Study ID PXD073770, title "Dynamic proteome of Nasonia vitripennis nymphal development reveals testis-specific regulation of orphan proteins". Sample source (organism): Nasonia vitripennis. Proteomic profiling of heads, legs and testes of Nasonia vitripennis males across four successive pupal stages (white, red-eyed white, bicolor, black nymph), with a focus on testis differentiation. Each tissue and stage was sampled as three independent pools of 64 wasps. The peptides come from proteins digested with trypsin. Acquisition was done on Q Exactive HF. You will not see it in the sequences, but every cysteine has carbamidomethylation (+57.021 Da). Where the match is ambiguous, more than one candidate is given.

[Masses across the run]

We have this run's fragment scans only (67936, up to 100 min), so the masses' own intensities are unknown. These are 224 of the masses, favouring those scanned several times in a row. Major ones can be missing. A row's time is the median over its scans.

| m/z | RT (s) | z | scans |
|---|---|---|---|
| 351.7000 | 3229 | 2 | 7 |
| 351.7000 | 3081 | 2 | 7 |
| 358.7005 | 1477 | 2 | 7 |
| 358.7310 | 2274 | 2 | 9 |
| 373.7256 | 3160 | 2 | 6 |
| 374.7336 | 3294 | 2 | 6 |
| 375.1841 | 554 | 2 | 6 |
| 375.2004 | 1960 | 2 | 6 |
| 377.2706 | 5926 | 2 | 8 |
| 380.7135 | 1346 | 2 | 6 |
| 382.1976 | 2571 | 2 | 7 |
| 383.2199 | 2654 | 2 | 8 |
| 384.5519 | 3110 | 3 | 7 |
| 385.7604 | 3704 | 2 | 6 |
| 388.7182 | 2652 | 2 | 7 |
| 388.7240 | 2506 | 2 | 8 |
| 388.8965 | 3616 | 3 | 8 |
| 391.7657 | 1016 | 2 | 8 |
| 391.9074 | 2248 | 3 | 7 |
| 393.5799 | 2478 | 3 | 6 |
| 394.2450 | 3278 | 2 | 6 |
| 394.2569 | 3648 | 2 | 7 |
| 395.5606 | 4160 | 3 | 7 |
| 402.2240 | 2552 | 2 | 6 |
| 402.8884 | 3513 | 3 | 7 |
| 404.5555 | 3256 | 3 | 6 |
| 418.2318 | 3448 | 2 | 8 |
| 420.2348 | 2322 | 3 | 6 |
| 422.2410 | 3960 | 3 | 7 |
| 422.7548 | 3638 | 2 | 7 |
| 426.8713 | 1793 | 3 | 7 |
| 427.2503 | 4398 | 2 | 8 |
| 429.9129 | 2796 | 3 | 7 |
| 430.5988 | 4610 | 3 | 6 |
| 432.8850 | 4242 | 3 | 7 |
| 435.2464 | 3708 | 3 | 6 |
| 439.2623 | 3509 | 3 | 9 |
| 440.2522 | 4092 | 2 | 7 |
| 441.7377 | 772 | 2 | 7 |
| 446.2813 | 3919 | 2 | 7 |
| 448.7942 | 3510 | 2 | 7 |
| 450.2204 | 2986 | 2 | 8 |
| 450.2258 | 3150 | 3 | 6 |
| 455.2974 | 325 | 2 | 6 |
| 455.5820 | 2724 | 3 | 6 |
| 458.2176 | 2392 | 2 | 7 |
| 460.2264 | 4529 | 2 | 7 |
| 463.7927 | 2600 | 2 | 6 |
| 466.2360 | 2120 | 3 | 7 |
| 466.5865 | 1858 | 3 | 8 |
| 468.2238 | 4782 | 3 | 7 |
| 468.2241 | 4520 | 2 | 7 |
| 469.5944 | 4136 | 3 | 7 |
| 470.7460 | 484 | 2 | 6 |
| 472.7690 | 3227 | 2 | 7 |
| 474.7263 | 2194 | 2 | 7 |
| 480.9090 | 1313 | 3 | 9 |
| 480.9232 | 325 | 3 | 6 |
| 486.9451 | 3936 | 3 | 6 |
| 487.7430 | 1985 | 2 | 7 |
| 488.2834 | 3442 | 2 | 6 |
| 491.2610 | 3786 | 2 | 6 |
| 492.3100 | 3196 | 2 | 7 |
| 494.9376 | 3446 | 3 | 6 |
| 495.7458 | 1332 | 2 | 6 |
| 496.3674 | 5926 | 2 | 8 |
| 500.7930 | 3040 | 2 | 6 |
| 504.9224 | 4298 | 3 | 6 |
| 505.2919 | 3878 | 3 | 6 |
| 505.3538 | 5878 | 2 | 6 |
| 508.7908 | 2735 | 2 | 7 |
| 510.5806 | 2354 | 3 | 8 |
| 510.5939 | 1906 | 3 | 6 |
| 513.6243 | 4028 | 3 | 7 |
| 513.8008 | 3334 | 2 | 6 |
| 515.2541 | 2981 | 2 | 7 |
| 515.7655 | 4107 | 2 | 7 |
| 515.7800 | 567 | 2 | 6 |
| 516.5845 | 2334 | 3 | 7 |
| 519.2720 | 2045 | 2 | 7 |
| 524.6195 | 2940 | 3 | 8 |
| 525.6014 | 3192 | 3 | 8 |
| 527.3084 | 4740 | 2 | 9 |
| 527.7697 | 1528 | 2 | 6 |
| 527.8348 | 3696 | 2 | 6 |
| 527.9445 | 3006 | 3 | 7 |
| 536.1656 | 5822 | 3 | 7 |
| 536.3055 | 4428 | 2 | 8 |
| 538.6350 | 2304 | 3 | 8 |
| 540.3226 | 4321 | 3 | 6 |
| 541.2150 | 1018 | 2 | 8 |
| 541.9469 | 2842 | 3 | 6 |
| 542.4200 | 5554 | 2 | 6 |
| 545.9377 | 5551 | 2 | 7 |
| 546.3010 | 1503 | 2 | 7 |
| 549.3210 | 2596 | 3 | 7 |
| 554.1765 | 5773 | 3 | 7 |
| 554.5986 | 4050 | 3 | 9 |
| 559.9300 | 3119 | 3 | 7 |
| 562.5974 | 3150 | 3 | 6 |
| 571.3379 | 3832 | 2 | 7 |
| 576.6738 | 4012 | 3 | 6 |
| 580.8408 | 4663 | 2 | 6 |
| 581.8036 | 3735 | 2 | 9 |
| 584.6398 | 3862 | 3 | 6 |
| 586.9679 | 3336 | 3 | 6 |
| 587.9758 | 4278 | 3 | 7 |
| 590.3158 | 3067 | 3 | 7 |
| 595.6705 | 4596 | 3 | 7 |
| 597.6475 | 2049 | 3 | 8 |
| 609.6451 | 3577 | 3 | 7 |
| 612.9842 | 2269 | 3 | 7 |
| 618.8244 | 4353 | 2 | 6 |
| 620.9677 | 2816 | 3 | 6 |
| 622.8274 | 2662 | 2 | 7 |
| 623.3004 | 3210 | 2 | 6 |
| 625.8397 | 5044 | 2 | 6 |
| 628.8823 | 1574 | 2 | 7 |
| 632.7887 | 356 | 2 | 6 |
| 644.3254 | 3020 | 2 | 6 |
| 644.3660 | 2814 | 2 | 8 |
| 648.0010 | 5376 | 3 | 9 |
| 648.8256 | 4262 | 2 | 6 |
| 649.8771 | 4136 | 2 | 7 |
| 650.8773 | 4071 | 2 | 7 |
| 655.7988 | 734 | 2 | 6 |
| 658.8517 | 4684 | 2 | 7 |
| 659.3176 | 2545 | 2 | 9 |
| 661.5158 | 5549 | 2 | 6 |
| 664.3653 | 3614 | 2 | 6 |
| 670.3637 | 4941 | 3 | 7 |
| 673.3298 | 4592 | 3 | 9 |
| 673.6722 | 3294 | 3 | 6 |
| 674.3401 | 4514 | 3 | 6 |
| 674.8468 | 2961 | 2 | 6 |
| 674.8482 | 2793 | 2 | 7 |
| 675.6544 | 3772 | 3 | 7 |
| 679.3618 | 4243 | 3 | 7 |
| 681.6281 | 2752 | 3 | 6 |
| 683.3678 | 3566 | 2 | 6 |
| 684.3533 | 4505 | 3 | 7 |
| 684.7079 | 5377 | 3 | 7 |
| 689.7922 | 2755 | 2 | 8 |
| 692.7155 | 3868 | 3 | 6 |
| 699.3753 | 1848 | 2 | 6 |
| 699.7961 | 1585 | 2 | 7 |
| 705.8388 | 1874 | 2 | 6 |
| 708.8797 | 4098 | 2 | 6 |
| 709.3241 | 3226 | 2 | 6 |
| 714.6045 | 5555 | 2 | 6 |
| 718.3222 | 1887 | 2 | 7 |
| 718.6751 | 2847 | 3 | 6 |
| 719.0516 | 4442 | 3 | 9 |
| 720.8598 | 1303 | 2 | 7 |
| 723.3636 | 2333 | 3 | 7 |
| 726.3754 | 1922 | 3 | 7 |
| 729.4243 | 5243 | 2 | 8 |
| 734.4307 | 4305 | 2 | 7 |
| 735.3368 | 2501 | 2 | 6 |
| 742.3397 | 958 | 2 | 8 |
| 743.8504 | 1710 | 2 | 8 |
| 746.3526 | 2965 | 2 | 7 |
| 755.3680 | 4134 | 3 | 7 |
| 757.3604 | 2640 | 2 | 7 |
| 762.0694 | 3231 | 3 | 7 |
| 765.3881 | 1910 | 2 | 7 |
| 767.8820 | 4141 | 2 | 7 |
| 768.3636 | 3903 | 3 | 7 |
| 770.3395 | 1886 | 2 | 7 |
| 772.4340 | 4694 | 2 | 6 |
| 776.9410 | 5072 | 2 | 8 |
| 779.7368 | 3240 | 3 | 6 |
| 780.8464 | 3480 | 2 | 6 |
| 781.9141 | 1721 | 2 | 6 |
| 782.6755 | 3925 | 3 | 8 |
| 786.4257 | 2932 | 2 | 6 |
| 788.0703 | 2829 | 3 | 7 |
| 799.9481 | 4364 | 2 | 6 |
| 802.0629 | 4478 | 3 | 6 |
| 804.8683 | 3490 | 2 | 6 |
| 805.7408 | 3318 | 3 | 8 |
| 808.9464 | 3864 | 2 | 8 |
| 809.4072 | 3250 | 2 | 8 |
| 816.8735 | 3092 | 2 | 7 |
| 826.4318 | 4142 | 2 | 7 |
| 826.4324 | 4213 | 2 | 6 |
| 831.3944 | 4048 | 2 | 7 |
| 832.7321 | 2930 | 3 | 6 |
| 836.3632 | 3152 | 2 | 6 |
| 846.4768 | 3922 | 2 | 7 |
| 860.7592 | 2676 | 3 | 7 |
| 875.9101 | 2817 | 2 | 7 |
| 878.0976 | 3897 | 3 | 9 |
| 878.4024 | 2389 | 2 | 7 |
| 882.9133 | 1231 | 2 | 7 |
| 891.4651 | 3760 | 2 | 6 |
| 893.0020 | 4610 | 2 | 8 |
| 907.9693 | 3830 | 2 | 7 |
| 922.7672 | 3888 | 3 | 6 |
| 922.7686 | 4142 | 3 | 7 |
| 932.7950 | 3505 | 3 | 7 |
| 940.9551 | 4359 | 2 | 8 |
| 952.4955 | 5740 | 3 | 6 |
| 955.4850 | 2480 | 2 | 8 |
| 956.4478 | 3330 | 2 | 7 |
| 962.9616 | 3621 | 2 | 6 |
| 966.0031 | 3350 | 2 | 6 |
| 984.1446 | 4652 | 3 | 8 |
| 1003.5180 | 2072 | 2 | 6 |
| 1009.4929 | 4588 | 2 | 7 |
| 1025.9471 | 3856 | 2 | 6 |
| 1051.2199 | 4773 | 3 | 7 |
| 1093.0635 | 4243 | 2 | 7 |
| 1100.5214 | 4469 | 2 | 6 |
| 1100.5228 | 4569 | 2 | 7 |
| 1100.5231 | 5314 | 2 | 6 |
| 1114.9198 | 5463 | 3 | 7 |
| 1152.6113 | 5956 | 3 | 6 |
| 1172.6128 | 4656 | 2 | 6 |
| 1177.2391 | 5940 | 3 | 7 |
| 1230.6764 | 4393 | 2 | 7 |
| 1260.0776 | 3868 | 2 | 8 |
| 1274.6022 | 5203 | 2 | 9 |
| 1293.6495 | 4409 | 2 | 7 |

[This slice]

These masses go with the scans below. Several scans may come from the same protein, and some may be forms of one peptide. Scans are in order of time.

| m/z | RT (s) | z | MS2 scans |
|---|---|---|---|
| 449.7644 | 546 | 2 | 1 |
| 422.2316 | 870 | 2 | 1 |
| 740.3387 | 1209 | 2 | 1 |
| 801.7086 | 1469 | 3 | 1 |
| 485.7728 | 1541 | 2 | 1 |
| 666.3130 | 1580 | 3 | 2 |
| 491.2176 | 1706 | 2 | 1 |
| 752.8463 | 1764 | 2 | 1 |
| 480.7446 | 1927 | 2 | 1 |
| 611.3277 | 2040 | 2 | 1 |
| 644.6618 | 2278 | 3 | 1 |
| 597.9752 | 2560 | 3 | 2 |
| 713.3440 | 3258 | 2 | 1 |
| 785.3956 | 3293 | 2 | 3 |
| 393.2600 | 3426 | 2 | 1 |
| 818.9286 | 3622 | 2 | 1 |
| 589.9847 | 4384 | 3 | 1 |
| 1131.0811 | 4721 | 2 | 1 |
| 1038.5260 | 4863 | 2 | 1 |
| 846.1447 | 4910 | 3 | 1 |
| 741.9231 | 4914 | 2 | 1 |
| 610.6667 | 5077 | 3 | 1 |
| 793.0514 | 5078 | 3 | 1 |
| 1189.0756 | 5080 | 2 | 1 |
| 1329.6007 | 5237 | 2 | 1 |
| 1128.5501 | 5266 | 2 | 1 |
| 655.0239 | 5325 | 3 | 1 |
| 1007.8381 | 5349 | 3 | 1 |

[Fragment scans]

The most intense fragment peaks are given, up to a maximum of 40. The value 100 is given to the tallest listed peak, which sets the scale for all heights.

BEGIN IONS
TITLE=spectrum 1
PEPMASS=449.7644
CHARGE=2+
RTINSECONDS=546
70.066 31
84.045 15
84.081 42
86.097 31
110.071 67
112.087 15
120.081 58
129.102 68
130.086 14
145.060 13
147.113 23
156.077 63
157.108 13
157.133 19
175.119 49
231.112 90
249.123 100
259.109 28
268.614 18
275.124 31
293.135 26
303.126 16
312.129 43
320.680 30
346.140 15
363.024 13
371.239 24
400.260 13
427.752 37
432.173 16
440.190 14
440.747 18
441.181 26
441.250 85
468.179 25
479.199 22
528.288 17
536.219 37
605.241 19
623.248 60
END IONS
What each peak is:
y1 +R	175.119
y4 +PQQ	528.288
b3 +RLT	371.239
y1-H2O	157.108
p-NH3^2+	441.250
P immonium	70.066
Q-NH3 immonium	84.045
L/I immonium	86.097
R-NH3 immonium	112.087
Likeliest peptide: RLTPQQR - 0.85; else none of these - 0.15

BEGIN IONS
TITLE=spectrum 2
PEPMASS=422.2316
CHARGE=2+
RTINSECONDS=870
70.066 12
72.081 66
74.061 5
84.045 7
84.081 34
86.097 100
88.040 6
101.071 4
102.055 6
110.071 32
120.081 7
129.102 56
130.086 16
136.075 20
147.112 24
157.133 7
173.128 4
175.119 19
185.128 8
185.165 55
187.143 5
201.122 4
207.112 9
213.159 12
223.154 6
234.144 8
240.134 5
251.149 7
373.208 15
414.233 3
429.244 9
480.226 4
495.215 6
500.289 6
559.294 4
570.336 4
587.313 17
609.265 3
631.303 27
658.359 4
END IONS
What each peak is:
y1 +K	147.112
y3 +PE	373.208
y6 +GSN	631.303
b2 +VL	213.159
y1-H2O	129.102
y1-NH3	130.086
a2	185.165
P immonium	70.066
V immonium	72.081
E-H2O immonium	84.045
K-NH3 immonium	84.081
L/I immonium	86.097
E immonium	102.055
Likeliest peptide: VLGSNPEK - 0.90

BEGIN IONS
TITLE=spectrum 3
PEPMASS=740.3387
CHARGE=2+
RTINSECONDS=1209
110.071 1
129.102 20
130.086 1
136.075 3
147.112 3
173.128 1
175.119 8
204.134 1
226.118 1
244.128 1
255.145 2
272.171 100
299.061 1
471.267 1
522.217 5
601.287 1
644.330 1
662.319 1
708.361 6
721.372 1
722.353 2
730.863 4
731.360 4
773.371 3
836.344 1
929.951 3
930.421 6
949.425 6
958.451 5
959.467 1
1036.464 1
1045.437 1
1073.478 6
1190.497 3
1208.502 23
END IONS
What each peak is:
y1 +R	175.119
y2 +P	272.171
y6	644.330
y7 +E	773.371
y10 +GGA	958.451
y11 +D	1073.478
y12^2+ +K	601.287
b4	522.217
b8	836.344
b9 +I	949.425
b10 +S	1036.464
b12 +GD	1208.502
y2-NH3	255.145
b12-H2O	1190.497
internal DK	244.128
Y immonium	136.075
Likeliest peptide: YDKDGGAEISGDPR - 0.99

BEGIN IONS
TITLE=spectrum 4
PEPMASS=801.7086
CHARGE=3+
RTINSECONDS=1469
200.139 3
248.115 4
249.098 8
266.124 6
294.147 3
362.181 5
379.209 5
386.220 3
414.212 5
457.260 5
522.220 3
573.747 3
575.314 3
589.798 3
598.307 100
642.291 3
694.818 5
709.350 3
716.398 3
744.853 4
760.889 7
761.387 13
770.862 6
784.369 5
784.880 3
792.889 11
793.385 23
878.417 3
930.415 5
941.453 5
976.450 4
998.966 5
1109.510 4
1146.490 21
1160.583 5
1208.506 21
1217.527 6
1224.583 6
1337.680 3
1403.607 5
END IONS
What each peak is:
y10^2+	598.307
y18^2+	941.453
y19^2+ +D	998.966
b4	522.220
b12	1208.506
y10-NH3^2+	589.798
b15-H2O^2+	770.862
Likeliest peptide: YDKDGGAEISGDPRPSHQFNGR - 0.60; else none of these - 0.40
Likely interfering peptide: QHIFAQHVANYM(+15.99)K [z=2] - b2 266.124, y2 294.147, b3 379.209, y5 642.291, y7 878.417, y10 1224.583

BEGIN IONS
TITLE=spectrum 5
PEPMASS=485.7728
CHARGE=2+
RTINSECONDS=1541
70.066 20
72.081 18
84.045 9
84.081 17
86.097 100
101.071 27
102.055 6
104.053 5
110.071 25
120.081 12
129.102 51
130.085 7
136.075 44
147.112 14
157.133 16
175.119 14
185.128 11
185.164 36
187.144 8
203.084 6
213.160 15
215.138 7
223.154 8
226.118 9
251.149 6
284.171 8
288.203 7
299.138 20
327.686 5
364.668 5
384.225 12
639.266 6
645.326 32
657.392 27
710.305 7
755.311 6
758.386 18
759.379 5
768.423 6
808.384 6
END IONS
What each peak is:
y1 +K	147.112
y2 +H	284.171
y6	758.386
b2 +VI	213.160
y1-H2O	129.102
y1-NH3	130.085
a2	185.164
V immonium	72.081
E-H2O immonium	84.045
K-NH3 immonium	84.081
L/I immonium	86.097
E immonium	102.055
M immonium	104.053
H immonium	110.071
Likeliest peptide: VIITMEHK - 0.90

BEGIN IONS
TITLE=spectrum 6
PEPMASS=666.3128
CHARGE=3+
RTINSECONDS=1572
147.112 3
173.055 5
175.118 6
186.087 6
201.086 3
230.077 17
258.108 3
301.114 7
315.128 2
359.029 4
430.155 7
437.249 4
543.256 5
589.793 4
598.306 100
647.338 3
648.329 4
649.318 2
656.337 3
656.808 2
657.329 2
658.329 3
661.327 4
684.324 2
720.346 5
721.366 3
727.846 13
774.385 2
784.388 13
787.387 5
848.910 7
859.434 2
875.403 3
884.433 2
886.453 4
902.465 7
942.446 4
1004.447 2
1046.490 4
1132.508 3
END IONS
What each peak is:
y1 +R	175.118
y8	942.446
y10^2+ +PR	598.306
y12^2+ +GD	684.324
y13^2+ +S	727.846
y14^2+ +I	784.388
y15^2+ +E	848.910
y16^2+ +A	884.433
b2 +DG	173.055
b3 +G	230.077
b4 +A	301.114
b5 +E	430.155
y10-NH3^2+	589.793
internal GGA	186.087
internal AE	201.086
internal GAE	258.108
internal GGAE	315.128
Likeliest peptide: DGGAEISGDPRPSHQFNGR - 0.99

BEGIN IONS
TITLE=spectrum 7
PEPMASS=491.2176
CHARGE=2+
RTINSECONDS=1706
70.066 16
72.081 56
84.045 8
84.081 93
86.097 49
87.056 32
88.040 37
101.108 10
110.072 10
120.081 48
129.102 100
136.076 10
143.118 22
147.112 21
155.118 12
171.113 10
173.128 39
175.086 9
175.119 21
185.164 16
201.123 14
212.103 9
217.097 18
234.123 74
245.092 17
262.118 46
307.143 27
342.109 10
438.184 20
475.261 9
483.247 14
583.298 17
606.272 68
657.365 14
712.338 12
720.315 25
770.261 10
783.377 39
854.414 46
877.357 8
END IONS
What each peak is:
y1 +K	147.112
y2 +C	307.143
y3 +M	438.184
y5 +PA	606.272
y6 +N	720.315
b2 +NF	262.118
y1-H2O	129.102
b2-NH3	245.092
a1	87.056
a2	234.123
P immonium	70.066
K-NH3 immonium	84.081
K immonium	101.108
F immonium	120.081
Likeliest peptide: NFNPAMCK - 0.99
Likely interfering peptide: KAAEFNFR [z=2] - y1 175.119, y4 583.298, y5 712.338, y6 783.377, y7 854.414

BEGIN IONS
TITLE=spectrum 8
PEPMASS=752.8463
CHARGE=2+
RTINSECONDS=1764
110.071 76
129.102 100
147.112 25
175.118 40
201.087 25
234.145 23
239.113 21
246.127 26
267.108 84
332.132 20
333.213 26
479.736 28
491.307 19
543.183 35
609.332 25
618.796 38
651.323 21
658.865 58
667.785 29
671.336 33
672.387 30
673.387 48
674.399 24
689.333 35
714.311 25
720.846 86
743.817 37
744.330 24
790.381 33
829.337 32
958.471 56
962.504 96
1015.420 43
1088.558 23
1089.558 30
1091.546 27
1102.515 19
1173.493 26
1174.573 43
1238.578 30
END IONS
What each peak is:
y1 +R	175.118
y7	651.323
y10 +PIT	962.504
y11 +E	1091.546
y12 +M(+15.99)	1238.578
b2 +HE	267.108
b4 +M(+15.99)E	543.183
a2	239.113
p-CH4SO^2+	720.846
p-NH3^2+	744.330
H immonium	110.071
Likeliest peptide: HEM(+15.99)EPITGGGFASR - 0.90
Likely interfering peptide: EAMSAWDSHEEGR [z=2] - b2 201.087, y6 714.311, y7 829.337, y8 1015.420, y10 1173.493

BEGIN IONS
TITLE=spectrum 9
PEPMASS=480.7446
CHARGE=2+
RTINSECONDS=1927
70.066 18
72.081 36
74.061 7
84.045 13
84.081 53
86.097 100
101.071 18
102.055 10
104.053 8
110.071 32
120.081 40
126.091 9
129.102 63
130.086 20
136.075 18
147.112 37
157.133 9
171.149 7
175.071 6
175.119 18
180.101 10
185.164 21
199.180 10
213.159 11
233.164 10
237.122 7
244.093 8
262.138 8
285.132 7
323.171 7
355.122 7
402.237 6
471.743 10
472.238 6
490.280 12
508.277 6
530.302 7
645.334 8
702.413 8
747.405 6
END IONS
What each peak is:
y1 +K	147.112
y2 +D	262.138
y4 +FV	508.277
y5 +H	645.334
y5^2+	323.171
y1-H2O	129.102
y1-NH3	130.086
a2	175.071
p-H2O^2+	471.743
internal HF	285.132
V immonium	72.081
K-NH3 immonium	84.081
L/I immonium	86.097
H immonium	110.071
F immonium	120.081
Likeliest peptide: DSLHFVDK - 0.99

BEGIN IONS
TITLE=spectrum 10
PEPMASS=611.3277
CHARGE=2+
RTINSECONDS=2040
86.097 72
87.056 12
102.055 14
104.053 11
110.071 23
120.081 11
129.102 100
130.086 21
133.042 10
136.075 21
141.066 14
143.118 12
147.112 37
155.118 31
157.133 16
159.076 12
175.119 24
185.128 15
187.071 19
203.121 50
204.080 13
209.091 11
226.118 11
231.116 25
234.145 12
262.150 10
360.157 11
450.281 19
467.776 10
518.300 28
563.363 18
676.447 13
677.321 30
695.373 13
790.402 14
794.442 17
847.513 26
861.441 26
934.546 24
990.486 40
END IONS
What each peak is:
y1 +K	147.112
y3 +FR	450.281
y4 +I	563.363
y5 +L	676.447
y7 +GN	847.513
y8 +S	934.546
y8^2+	467.776
y9^2+ +T	518.300
b2 +AD	187.071
y1-H2O	129.102
y1-NH3	130.086
a2	159.076
L/I immonium	86.097
N immonium	87.056
F immonium	120.081
Likeliest peptide: ADTSGNLIFRK - 0.90

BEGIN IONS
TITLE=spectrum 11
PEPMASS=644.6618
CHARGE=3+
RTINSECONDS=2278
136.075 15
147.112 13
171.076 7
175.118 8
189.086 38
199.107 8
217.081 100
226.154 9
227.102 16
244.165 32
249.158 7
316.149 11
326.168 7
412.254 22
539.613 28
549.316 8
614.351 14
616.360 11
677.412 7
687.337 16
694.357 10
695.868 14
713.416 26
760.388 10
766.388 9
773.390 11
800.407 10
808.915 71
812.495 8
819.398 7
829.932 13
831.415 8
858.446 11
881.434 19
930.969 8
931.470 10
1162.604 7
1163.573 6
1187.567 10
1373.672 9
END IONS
What each peak is:
y1 +K	147.112
y2 +P	244.165
y4 +PA	412.254
y5 +H	549.316
y6 +K	677.412
y12^2+	695.868
y13^2+ +E	760.388
y14^2+ +P	808.915
y14^3+	539.613
y15^2+ +V	858.446
b2 +SE	217.081
b3 +V	316.149
y2-H2O	226.154
y14-NH3^2+	800.407
a2	189.086
internal PE-CO	199.107
internal PE	227.102
internal EVP	326.168
Likeliest peptide: SEVPEVENELEKHPAPK - 0.99

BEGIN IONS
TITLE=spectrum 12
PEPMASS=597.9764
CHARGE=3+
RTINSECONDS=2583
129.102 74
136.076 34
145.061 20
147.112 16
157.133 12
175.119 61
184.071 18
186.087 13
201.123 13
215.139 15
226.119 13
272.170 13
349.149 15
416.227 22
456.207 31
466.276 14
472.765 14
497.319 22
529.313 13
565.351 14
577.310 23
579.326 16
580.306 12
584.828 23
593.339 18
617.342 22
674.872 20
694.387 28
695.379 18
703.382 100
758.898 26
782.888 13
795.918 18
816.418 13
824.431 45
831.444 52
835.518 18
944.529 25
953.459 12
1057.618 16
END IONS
What each peak is:
y1 +R	175.119
y3 +YK	466.276
y5 +EV	694.387
y6 +H	831.444
y6^2+	416.227
y7 +L	944.529
y7^2+	472.765
y8 +L	1057.618
y8^2+	529.313
y9^2+ +Q	593.339
y10^2+ +Y	674.872
y11^2+ +G	703.382
y13^2+ +GQ	795.918
y14^2+ +G	824.431
b2 +GS	145.061
y9-NH3^2+	584.828
y12-NH3^2+	758.898
b3-H2O	184.071
internal GQ	186.087
internal QGY	349.149
Y immonium	136.076
Likeliest peptide: GSGGQGYQLLHEVYKR - 0.99

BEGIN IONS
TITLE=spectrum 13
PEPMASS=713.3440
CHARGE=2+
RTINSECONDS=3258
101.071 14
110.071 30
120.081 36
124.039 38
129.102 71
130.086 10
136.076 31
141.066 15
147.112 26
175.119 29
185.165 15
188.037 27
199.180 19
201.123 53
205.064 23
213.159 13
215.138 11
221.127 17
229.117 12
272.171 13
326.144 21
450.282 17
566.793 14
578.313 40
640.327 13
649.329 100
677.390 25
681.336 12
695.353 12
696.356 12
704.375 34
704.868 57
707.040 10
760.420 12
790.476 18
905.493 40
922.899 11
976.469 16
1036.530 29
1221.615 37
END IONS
What each peak is:
y1 +K	147.112
y6	578.313
y7 +V	677.390
y9 +DL	905.493
y10 +M	1036.530
y13 +GGA	1221.615
b2 +GM(+15.99)	205.064
y1-H2O	129.102
y1-NH3	130.086
b2-CH4SO	141.066
b5-CH4SO	326.144
p-CH4SO^2+	681.336
Likeliest peptide: GM(+15.99)GGAMDLVSAATTK - 0.90

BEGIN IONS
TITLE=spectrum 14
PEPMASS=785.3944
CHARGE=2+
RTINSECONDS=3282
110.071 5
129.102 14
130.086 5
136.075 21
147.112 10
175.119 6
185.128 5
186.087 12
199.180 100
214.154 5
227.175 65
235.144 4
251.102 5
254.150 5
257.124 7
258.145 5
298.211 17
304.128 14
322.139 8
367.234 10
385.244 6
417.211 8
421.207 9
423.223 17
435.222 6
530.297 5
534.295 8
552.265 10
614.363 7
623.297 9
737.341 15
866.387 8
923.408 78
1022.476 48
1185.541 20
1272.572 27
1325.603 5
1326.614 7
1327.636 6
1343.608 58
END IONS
What each peak is:
y1 +K	147.112
y3 +FE	423.223
y4 +E	552.265
y5 +A	623.297
y6 +N	737.341
y7 +E	866.387
y8 +G	923.408
y9 +V	1022.476
y10 +Y	1185.541
y11 +S	1272.572
y12 +A	1343.608
b2 +II	227.175
b3 +A	298.211
b4 +S	385.244
y1-H2O	129.102
y1-NH3	130.086
y2-H2O	258.145
y12-H2O	1325.603
b4-H2O	367.234
b5-H2O	530.297
a2	199.180
internal IA	185.128
internal NA	186.087
internal SY	251.102
internal ASY-H2O	304.128
internal ASY	322.139
internal ASYV	421.207
internal IASY	435.222
Y immonium	136.075
y12-H2O isotope	1326.614
Likeliest peptide: IIASYVGENAEFEK - 0.99

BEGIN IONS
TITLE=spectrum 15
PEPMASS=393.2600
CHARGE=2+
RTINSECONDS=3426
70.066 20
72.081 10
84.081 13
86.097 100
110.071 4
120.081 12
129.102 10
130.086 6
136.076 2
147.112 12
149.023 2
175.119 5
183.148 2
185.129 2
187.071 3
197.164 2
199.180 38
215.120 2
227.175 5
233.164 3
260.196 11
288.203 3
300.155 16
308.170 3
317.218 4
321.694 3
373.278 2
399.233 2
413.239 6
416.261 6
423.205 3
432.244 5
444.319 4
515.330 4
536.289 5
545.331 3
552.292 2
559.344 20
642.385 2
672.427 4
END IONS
What each peak is:
y1 +K	147.112
y2 +L	260.196
y3 +L	373.278
y4 +A	444.319
y5 +D	559.344
y6 +I	672.427
b2 +LI	227.175
b4 +DA	413.239
y1-H2O	129.102
y1-NH3	130.086
a2	199.180
internal AL	185.129
internal DA	187.071
internal IDA	300.155
K-NH3 immonium	84.081
L/I immonium	86.097
Likeliest peptide: LIDALLK - 0.85; else ILDALIK - 0.05
Likely interfering peptide: GIHPFIVQLR [z=3] - y1 175.119, y2 288.203, b3 308.170, y3 416.261, y4 515.330, b5 552.292

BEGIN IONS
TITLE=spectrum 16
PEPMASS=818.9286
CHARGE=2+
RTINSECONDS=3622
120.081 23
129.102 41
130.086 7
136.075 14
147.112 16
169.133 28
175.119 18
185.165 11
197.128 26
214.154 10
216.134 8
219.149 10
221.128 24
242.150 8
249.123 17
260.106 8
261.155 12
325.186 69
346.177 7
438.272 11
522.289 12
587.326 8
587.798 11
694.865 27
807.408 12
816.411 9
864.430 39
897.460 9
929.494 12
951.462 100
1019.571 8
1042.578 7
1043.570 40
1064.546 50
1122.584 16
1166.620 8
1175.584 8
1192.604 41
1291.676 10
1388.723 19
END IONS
What each peak is:
y1 +R	175.119
y5	587.326
y7 +GY	807.408
y8 +G	864.430
y9 +S	951.462
y10 +I	1064.546
y11 +Q	1192.604
y12 +V	1291.676
y13 +P	1388.723
y13^2+	694.865
b2 +TF	249.123
b3 +P	346.177
y11-NH3	1175.584
y11-H2O^2+	587.798
a2	221.128
internal PV-CO	169.133
internal PV	197.128
internal QI-CO	214.154
internal QI	242.150
internal PVQ	325.186
internal PVQI	438.272
F immonium	120.081
Y immonium	136.075
Likeliest peptide: TFPVQISGGYNAQVR - 0.99

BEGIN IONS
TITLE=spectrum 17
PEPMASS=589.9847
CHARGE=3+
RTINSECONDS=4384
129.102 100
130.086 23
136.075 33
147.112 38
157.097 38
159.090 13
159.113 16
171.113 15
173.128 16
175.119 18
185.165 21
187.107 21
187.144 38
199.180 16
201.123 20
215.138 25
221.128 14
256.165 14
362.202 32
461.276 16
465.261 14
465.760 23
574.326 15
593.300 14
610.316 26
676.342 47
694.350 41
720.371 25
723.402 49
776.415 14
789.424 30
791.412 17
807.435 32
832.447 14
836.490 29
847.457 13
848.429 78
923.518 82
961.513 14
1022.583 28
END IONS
What each peak is:
y1 +K	147.112
y3 +SQ	362.202
y4 +V	461.276
y6 +MQ	720.371
y7 +A	791.412
y8 +G	848.429
y9 +L	961.513
b6	593.300
b7 +T	694.350
b8 +I	807.435
y1-H2O	129.102
y1-NH3	130.086
y16-NH3^2+	847.457
b7-H2O	676.342
b8-H2O	789.424
Likeliest peptide: GGHIDLTILGAMQVSQK - 0.99

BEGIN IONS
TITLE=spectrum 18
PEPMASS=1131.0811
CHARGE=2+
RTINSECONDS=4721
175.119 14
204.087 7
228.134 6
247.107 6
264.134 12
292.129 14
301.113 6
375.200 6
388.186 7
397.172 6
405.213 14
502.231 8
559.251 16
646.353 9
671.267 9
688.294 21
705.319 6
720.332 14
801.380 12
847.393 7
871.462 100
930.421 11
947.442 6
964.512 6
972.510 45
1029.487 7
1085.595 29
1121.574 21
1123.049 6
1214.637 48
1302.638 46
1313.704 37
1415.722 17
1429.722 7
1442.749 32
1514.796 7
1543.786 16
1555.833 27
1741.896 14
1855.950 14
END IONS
What each peak is:
y1 +R	175.119
y3 +AE	375.200
y6 +GTL	646.353
y8 +PQ	871.462
y9 +T	972.510
y10 +L	1085.595
y11 +E	1214.637
y12 +V	1313.704
y13 +E	1442.749
y14 +L	1555.833
y16 +GE	1741.896
y17 +N	1855.950
b2 +QY	292.129
b3 +L	405.213
b6 +NGE	705.319
b8 +LE	947.442
b3-NH3	388.186
b4-NH3	502.231
b5-NH3	559.251
b6-NH3	688.294
b7-NH3	801.380
b8-NH3	930.421
b9-NH3	1029.487
a2	264.134
p-H2O^2+	1121.574
internal LN	228.134
internal NGE	301.113
Likeliest peptide: QYLNGELEVELTPQGTLAER isolated at M+1 - 0.99

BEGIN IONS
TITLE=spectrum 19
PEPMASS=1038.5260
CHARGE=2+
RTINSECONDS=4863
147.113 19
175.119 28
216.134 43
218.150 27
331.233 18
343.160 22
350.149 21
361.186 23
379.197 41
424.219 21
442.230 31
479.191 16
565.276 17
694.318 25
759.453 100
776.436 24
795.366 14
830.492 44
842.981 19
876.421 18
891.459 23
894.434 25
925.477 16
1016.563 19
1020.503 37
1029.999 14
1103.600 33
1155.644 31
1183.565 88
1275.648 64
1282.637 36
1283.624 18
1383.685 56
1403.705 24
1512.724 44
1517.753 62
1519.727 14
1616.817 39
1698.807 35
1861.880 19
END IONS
What each peak is:
y1 +R	175.119
y6	759.453
y7 +A	830.492
y8 +W	1016.563
y9 +S	1103.600
y11 +GD	1275.648
y12 +Q	1403.705
y13 +N	1517.753
y14 +V	1616.817
b4-H2O	343.160
b5-H2O	442.230
Likeliest peptide: ATTSVVNQGDSWAPNFLIR - 0.99
Likely interfering peptide: SKYWETVYEDSMNLIAK [z=2] - y1 147.113, b2 216.134, y2 218.150, y3 331.233, b3 379.197, b4 565.276, b5 694.318, y7 776.436, b6 795.366, y8 891.459, b7 894.434, y9 1020.503, y10 1183.565, y11 1282.637, y12 1383.685, y13 1512.724, y14 1698.807, y15 1861.880

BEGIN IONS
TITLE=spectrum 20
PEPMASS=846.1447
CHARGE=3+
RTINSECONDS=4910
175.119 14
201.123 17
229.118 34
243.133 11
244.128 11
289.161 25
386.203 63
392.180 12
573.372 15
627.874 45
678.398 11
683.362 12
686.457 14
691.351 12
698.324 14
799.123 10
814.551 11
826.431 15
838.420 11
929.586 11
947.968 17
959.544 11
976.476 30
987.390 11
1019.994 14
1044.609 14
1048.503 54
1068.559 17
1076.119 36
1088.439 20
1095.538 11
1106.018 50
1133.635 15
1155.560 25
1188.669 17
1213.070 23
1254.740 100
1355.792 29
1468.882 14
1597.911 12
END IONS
What each peak is:
y1 +R	175.119
y5	573.372
y6 +I	686.457
y7 +K	814.551
y8 +D	929.586
y9 +D	1044.609
y11 +PL	1254.740
y11^2+	627.874
y12 +T	1355.792
y12^2+	678.398
y13 +L	1468.882
y14 +E	1597.911
y19^2+	1076.119
y20^2+ +D	1133.635
b4	386.203
b8	826.431
b10 +LE	1068.559
y21-H2O^2+	1188.669
internal SL	201.123
internal LD	229.118
internal LE	243.133
internal KD	244.128
internal PETILE	683.362
Likeliest peptide: AAKDPETILELTPLDDKIVSLVR - 0.99

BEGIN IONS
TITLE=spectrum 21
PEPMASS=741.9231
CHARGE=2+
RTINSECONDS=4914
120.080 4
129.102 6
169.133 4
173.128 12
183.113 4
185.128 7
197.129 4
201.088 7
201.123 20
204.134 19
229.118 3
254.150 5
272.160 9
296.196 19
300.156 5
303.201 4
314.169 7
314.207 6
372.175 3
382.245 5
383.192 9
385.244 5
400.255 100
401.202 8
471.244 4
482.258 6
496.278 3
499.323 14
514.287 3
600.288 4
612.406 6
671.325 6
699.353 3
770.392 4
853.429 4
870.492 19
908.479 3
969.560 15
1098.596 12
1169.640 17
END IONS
What each peak is:
y2 +GK	204.134
y3 +V	303.201
y4 +P	400.255
y5 +V	499.323
y6 +I	612.406
y8 +EE	870.492
y9 +V	969.560
y10 +E	1098.596
y11 +A	1169.640
b2 +IS	201.123
b3 +I	314.207
b4 +A	385.244
b5 +E	514.287
y1-H2O	129.102
y4-H2O	382.245
b2-H2O	183.113
b3-H2O	296.196
b5-H2O	496.278
b8-H2O	853.429
a2	173.128
internal VP-CO	169.133
internal IA	185.128
internal VP	197.129
internal AE	201.088
internal EV	229.118
internal PVG	254.150
internal SIA	272.160
internal AEV	300.156
internal IAE	314.169
internal EEI	372.175
internal SIAE	401.202
internal VEEI	471.244
Likeliest peptide: ISIAEVEEIVPVGK - 0.99

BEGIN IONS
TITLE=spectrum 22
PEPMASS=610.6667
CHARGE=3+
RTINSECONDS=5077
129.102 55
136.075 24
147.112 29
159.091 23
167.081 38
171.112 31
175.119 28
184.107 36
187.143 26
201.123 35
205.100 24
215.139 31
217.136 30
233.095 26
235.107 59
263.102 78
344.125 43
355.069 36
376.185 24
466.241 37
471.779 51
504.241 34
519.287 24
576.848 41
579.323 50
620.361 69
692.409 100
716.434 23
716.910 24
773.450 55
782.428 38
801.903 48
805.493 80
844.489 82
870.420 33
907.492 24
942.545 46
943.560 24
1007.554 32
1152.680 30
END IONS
What each peak is:
y1 +R	175.119
y4 +FGS	466.241
y5 +L	579.323
y6 +L	692.409
y7 +L	805.493
y8 +H	942.545
y8^2+	471.779
y10 +PL	1152.680
y10^2+	576.848
y11^2+ +S	620.361
b3-NH3	344.125
b8-H2O	870.420
b9-H2O^2+	504.241
Likeliest peptide: QMTMVSPLHLLLFGSR - 0.99

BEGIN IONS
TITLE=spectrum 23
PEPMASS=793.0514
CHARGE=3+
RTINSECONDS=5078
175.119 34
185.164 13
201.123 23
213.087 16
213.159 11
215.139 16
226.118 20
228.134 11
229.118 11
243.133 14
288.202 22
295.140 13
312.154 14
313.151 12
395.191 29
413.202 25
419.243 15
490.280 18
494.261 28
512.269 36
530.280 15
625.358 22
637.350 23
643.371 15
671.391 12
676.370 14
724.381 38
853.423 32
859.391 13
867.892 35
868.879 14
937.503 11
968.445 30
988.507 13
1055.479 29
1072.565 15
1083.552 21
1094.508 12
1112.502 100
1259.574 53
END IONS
What each peak is:
y1 +R	175.119
y2 +I	288.202
y3 +M	419.243
y4 +A	490.280
y5 +F	637.350
y6 +S	724.381
y7 +E	853.423
y8 +D	968.445
y9 +S	1055.479
y10 +G	1112.502
y11 +F	1259.574
y16^2+	867.892
b5	530.280
b6 +L	643.371
b2-H2O	213.087
b3-H2O	312.154
b4-H2O	413.202
b5-H2O	512.269
b6-H2O	625.358
b10-H2O	937.503
internal VL-CO	185.164
internal TV	201.123
internal VL	213.159
internal PGA	226.118
internal PGAS	313.151
Likeliest peptide: ETVTVLPGASYFGSDESFAMIR - 0.99

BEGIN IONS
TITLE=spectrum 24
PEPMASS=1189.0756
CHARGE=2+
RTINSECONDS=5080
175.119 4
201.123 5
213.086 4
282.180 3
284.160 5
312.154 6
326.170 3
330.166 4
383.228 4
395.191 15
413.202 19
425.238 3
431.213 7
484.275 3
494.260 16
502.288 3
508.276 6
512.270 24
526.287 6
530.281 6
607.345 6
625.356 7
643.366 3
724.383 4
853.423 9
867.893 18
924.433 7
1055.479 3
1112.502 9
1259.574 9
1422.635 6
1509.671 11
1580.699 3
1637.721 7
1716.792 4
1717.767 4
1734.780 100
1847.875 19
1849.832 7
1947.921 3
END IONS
Same neutral mass as scan 23, in a different charge state and at about the same time. The peaks in common include that scan's b6, y1, y6, y7, y9, y10, y11 and y16^2+.
What each peak is:
y1 +R	175.119
y6	724.383
y7 +E	853.423
y9 +SD	1055.479
y10 +G	1112.502
y11 +F	1259.574
y12 +Y	1422.635
y13 +S	1509.671
y14 +A	1580.699
y15 +G	1637.721
y16 +P	1734.780
y16^2+	867.893
y17 +L	1847.875
y17^2+	924.433
b3 +ETV	330.166
b4 +T	431.213
b5 +V	530.281
b6 +L	643.366
y16-NH3	1717.767
b2-H2O	213.086
b3-H2O	312.154
b4-H2O	413.202
b5-H2O	512.270
b6-H2O	625.356
a5	502.288
internal TV	201.123
Likeliest peptide: ETVTVLPGASYFGSDESFAMIR - 0.99

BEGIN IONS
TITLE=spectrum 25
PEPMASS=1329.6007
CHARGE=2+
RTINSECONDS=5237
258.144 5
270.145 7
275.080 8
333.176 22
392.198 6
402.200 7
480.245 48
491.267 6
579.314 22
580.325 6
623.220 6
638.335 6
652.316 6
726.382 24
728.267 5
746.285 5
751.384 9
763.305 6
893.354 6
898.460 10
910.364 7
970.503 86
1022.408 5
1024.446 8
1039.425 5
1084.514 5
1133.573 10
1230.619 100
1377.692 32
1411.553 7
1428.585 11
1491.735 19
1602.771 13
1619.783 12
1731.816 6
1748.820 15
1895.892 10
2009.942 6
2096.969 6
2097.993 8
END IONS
What each peak is:
y3 +GEK	333.176
y4 +F	480.245
y5 +V	579.314
y6 +F	726.382
y8 +PF	970.503
y9 +Y	1133.573
y10 +P	1230.619
y11 +F	1377.692
y12 +N	1491.735
y13 +Q	1619.783
y14 +E	1748.820
y15 +F	1895.892
y16 +N	2009.942
y17 +S	2096.969
b4	402.200
b7 +CSN	763.305
b8 +F	910.364
b9 +E	1039.425
b12 +QNF	1428.585
y2-H2O	258.144
y13-NH3	1602.771
y14-NH3	1731.816
b3-H2O	270.145
b7-NH3	746.285
b8-NH3	893.354
b12-NH3	1411.553
internal NC	275.080
internal PFF	392.198
internal PFFV	491.267
internal PFFVF	638.335
internal PYPFF	652.316
internal PYPFFV	751.384
Likeliest peptide: TSVNCSNFEQNFPYPFFVFGEK - 0.99

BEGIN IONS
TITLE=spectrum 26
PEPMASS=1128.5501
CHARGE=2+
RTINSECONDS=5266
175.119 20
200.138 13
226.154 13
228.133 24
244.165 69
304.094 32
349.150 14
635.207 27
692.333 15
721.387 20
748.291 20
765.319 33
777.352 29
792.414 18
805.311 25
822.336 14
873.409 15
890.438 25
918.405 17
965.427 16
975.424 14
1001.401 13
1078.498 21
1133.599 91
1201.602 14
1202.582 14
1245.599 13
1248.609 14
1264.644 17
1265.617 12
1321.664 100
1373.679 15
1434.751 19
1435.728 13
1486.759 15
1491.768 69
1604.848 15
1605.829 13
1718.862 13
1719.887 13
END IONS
What each peak is:
y2 +PK	244.165
y6	721.387
y7 +A	792.414
y10 +PML	1133.599
y11 +M	1264.644
y12 +G	1321.664
y13 +I	1434.751
y14 +G	1491.768
y15 +L	1604.848
b3 +DGM	304.094
b7	765.319
b8 +G	822.336
y2-H2O	226.154
b6-NH3	635.207
b7-NH3	748.291
b8-NH3	805.311
b9-NH3	918.405
b10-NH3	975.424
internal NL-CO	200.138
internal NL	228.133
internal YAN	349.150
Likeliest peptide: DGMYANLGIGMPMLASNYIPK - 0.99

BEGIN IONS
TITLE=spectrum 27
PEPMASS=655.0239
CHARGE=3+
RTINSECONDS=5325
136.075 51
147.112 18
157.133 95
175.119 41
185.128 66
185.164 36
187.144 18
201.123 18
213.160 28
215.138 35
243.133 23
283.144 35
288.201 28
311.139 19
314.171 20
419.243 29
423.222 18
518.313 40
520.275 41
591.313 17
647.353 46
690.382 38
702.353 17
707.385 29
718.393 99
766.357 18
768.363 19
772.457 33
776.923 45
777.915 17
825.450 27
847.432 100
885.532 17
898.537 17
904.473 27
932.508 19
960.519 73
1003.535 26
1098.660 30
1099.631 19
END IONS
What each peak is:
y1 +R	175.119
y2 +L	288.201
y3 +M	419.243
y4 +V	518.313
y5 +E	647.353
y6 +A	718.393
y7 +E	847.432
y8 +I	960.519
y14^2+	776.923
y15^2+ +P	825.450
b2 +AI	185.128
b3 +E	314.171
b9	904.473
b10 +V	1003.535
a2	157.133
internal VI-CO	185.164
internal VI	213.160
internal IE-CO	215.138
internal IE	243.133
internal PPID	423.222
internal PPPID	520.275
internal PPPIDA	591.313
Likeliest peptide: AIEPPPIDAVIEAEVMLR - 0.99

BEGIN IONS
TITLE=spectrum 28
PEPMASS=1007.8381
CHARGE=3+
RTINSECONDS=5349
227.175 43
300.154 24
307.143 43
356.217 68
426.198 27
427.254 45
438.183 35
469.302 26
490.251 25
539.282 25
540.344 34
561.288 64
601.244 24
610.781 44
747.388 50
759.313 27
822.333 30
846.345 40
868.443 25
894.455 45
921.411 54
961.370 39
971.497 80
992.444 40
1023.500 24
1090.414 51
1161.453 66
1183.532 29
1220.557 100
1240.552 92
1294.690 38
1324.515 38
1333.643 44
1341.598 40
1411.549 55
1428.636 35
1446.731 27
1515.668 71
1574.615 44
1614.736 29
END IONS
What each peak is:
y4	490.251
y5 +A	561.288
y7 +SV	747.388
y8 +F	894.455
y9 +E	1023.500
y10 +C	1183.532
y11 +G	1240.552
y12 +T	1341.598
y13 +S	1428.636
y14 +S	1515.668
y15 +V	1614.736
y25^2+	1333.643
b2 +LI	227.175
b3 +E	356.217
b4 +I	469.302
b5 +A	540.344
b12	1294.690
internal PNVD	426.198
internal IEIA	427.254
internal PNVDI	539.282
Likeliest peptide: LIEIAPNVDISEIVSSTGCEFSVADDLK - 0.99
Likely interfering peptide: TTHDFGYVALDILYSYAEDSGTYMCK [z=3] - y2 307.143, y3 438.183, y4 601.244, y6 759.313, y7 846.345, b8 921.411, y8 961.370, b9 992.444, y9 1090.414, y10 1161.453, b11 1220.557, y11 1324.515, y12 1411.549, b13 1446.731, y13 1574.615

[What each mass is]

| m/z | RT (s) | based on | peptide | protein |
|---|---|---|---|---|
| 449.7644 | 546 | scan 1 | RLTPQQR | RNA helicase (A0A7M7GA21) |
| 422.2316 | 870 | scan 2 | VLGSNPEK | CHK kinase-like domain-containing protein (A0A7M7G5C2) |
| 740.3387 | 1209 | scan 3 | YDKDGGAEISGDPR | Succinyl-CoA:3-ketoacid-coenzyme A transferase (A0A7M7LMG6) |
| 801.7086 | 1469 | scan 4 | YDKDGGAEISGDPRPSHQFNGR (uncertain) | Succinyl-CoA:3-ketoacid-coenzyme A transferase (A0A7M7LMG6), if the peptide is right |
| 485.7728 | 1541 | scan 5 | VIITMEHK | Succinyl-CoA:3-ketoacid-coenzyme A transferase (A0A7M7LMG6) |
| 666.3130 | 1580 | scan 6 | DGGAEISGDPRPSHQFNGR | Succinyl-CoA:3-ketoacid-coenzyme A transferase (A0A7M7LMG6) |
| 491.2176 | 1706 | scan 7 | NFNPAMCK | Succinyl-CoA:3-ketoacid-coenzyme A transferase (A0A7M7LMG6) |
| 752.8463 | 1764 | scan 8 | HEM(+15.99)EPITGGGFASR | RNA helicase (A0A7M7GA21) |
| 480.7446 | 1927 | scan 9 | DSLHFVDK | Venom dipeptidyl peptidase 4 (A0A7M7Q3U4) |
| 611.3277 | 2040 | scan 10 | ADTSGNLIFRK | Succinyl-CoA:3-ketoacid-coenzyme A transferase (A0A7M7LMG6) |
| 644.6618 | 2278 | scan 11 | SEVPEVENELEKHPAPK | Succinyl-CoA:3-ketoacid-coenzyme A transferase (A0A7M7LMG6) |
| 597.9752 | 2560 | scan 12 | GSGGQGYQLLHEVYKR | Venom dipeptidyl peptidase 4 (A0A7M7Q3U4) |
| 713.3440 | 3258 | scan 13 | GM(+15.99)GGAMDLVSAATTK | Succinyl-CoA:3-ketoacid-coenzyme A transferase (A0A7M7LMG6) |
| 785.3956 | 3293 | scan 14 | IIASYVGENAEFEK | Succinyl-CoA:3-ketoacid-coenzyme A transferase (A0A7M7LMG6) |
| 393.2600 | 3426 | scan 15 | LIDALLK | Succinyl-CoA:3-ketoacid-coenzyme A transferase (A0A7M7LMG6) |
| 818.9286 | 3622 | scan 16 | TFPVQISGGYNAQVR | Venom dipeptidyl peptidase 4 (A0A7M7Q3U4) |
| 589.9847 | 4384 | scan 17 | GGHIDLTILGAMQVSQK | Succinyl-CoA:3-ketoacid-coenzyme A transferase (A0A7M7LMG6) |
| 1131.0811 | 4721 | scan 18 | QYLNGELEVELTPQGTLAER isolated at M+1 | Succinyl-CoA:3-ketoacid-coenzyme A transferase (A0A7M7LMG6) |
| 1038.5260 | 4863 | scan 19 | ATTSVVNQGDSWAPNFLIR | CHK kinase-like domain-containing protein (A0A7M7G5C2) |
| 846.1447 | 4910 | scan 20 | AAKDPETILELTPLDDKIVSLVR | RNA helicase (A0A7M7GA21) |
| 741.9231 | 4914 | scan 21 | ISIAEVEEIVPVGK | Succinyl-CoA:3-ketoacid-coenzyme A transferase (A0A7M7LMG6) |
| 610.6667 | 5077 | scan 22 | QMTMVSPLHLLLFGSR | RNA helicase (A0A7M7GA21) |
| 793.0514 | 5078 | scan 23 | ETVTVLPGASYFGSDESFAMIR | Succinyl-CoA:3-ketoacid-coenzyme A transferase (A0A7M7LMG6) |
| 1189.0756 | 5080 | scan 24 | ETVTVLPGASYFGSDESFAMIR | Succinyl-CoA:3-ketoacid-coenzyme A transferase (A0A7M7LMG6) |
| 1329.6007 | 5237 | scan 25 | TSVNCSNFEQNFPYPFFVFGEK | RNA helicase (A0A7M7GA21) |
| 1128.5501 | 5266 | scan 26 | DGMYANLGIGMPMLASNYIPK | Succinyl-CoA:3-ketoacid-coenzyme A transferase (A0A7M7LMG6) |
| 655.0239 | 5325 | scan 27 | AIEPPPIDAVIEAEVMLR | RNA helicase (A0A7M7GA21) |
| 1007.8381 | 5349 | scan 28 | LIEIAPNVDISEIVSSTGCEFSVADDLK | Succinyl-CoA:3-ketoacid-coenzyme A transferase (A0A7M7LMG6) |

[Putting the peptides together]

- Scans 1, 8, 20, 22, 25 and 27: 6 peptides of RNA helicase (A0A7M7GA21). These scans cover residues 825-842, 907-913, 1034-1055, 1065-1080, 1121-1143 and 1153-1166 of its 1259 residues.
- Scans 2 and 19: 2 peptides of CHK kinase-like domain-containing protein (100119601, A0A7M7G5C2). These scans cover residues 258-276 and 336-343 of its 423 residues.
- Scans 3, 5, 6, 7, 10, 11, 13, 14, 15, 17, 18, 21, 23, 24, 26 and 28: 15 peptides of Succinyl-CoA:3-ketoacid-coenzyme A transferase (A0A7M7LMG6). These scans cover residues 39-55, 91-97, 129-162, 192-213, 233-243, 247-254, 258-271, 331-351, 385-423, 438-460 and 502-529 of its 541 residues. Scan 4 may belong here too.
- Scans 9, 12 and 16: 3 peptides of Venom dipeptidyl peptidase 4 (A0A7M7Q3U4). These scans cover residues 327-341, 398-413 and 431-438 of its 598 residues.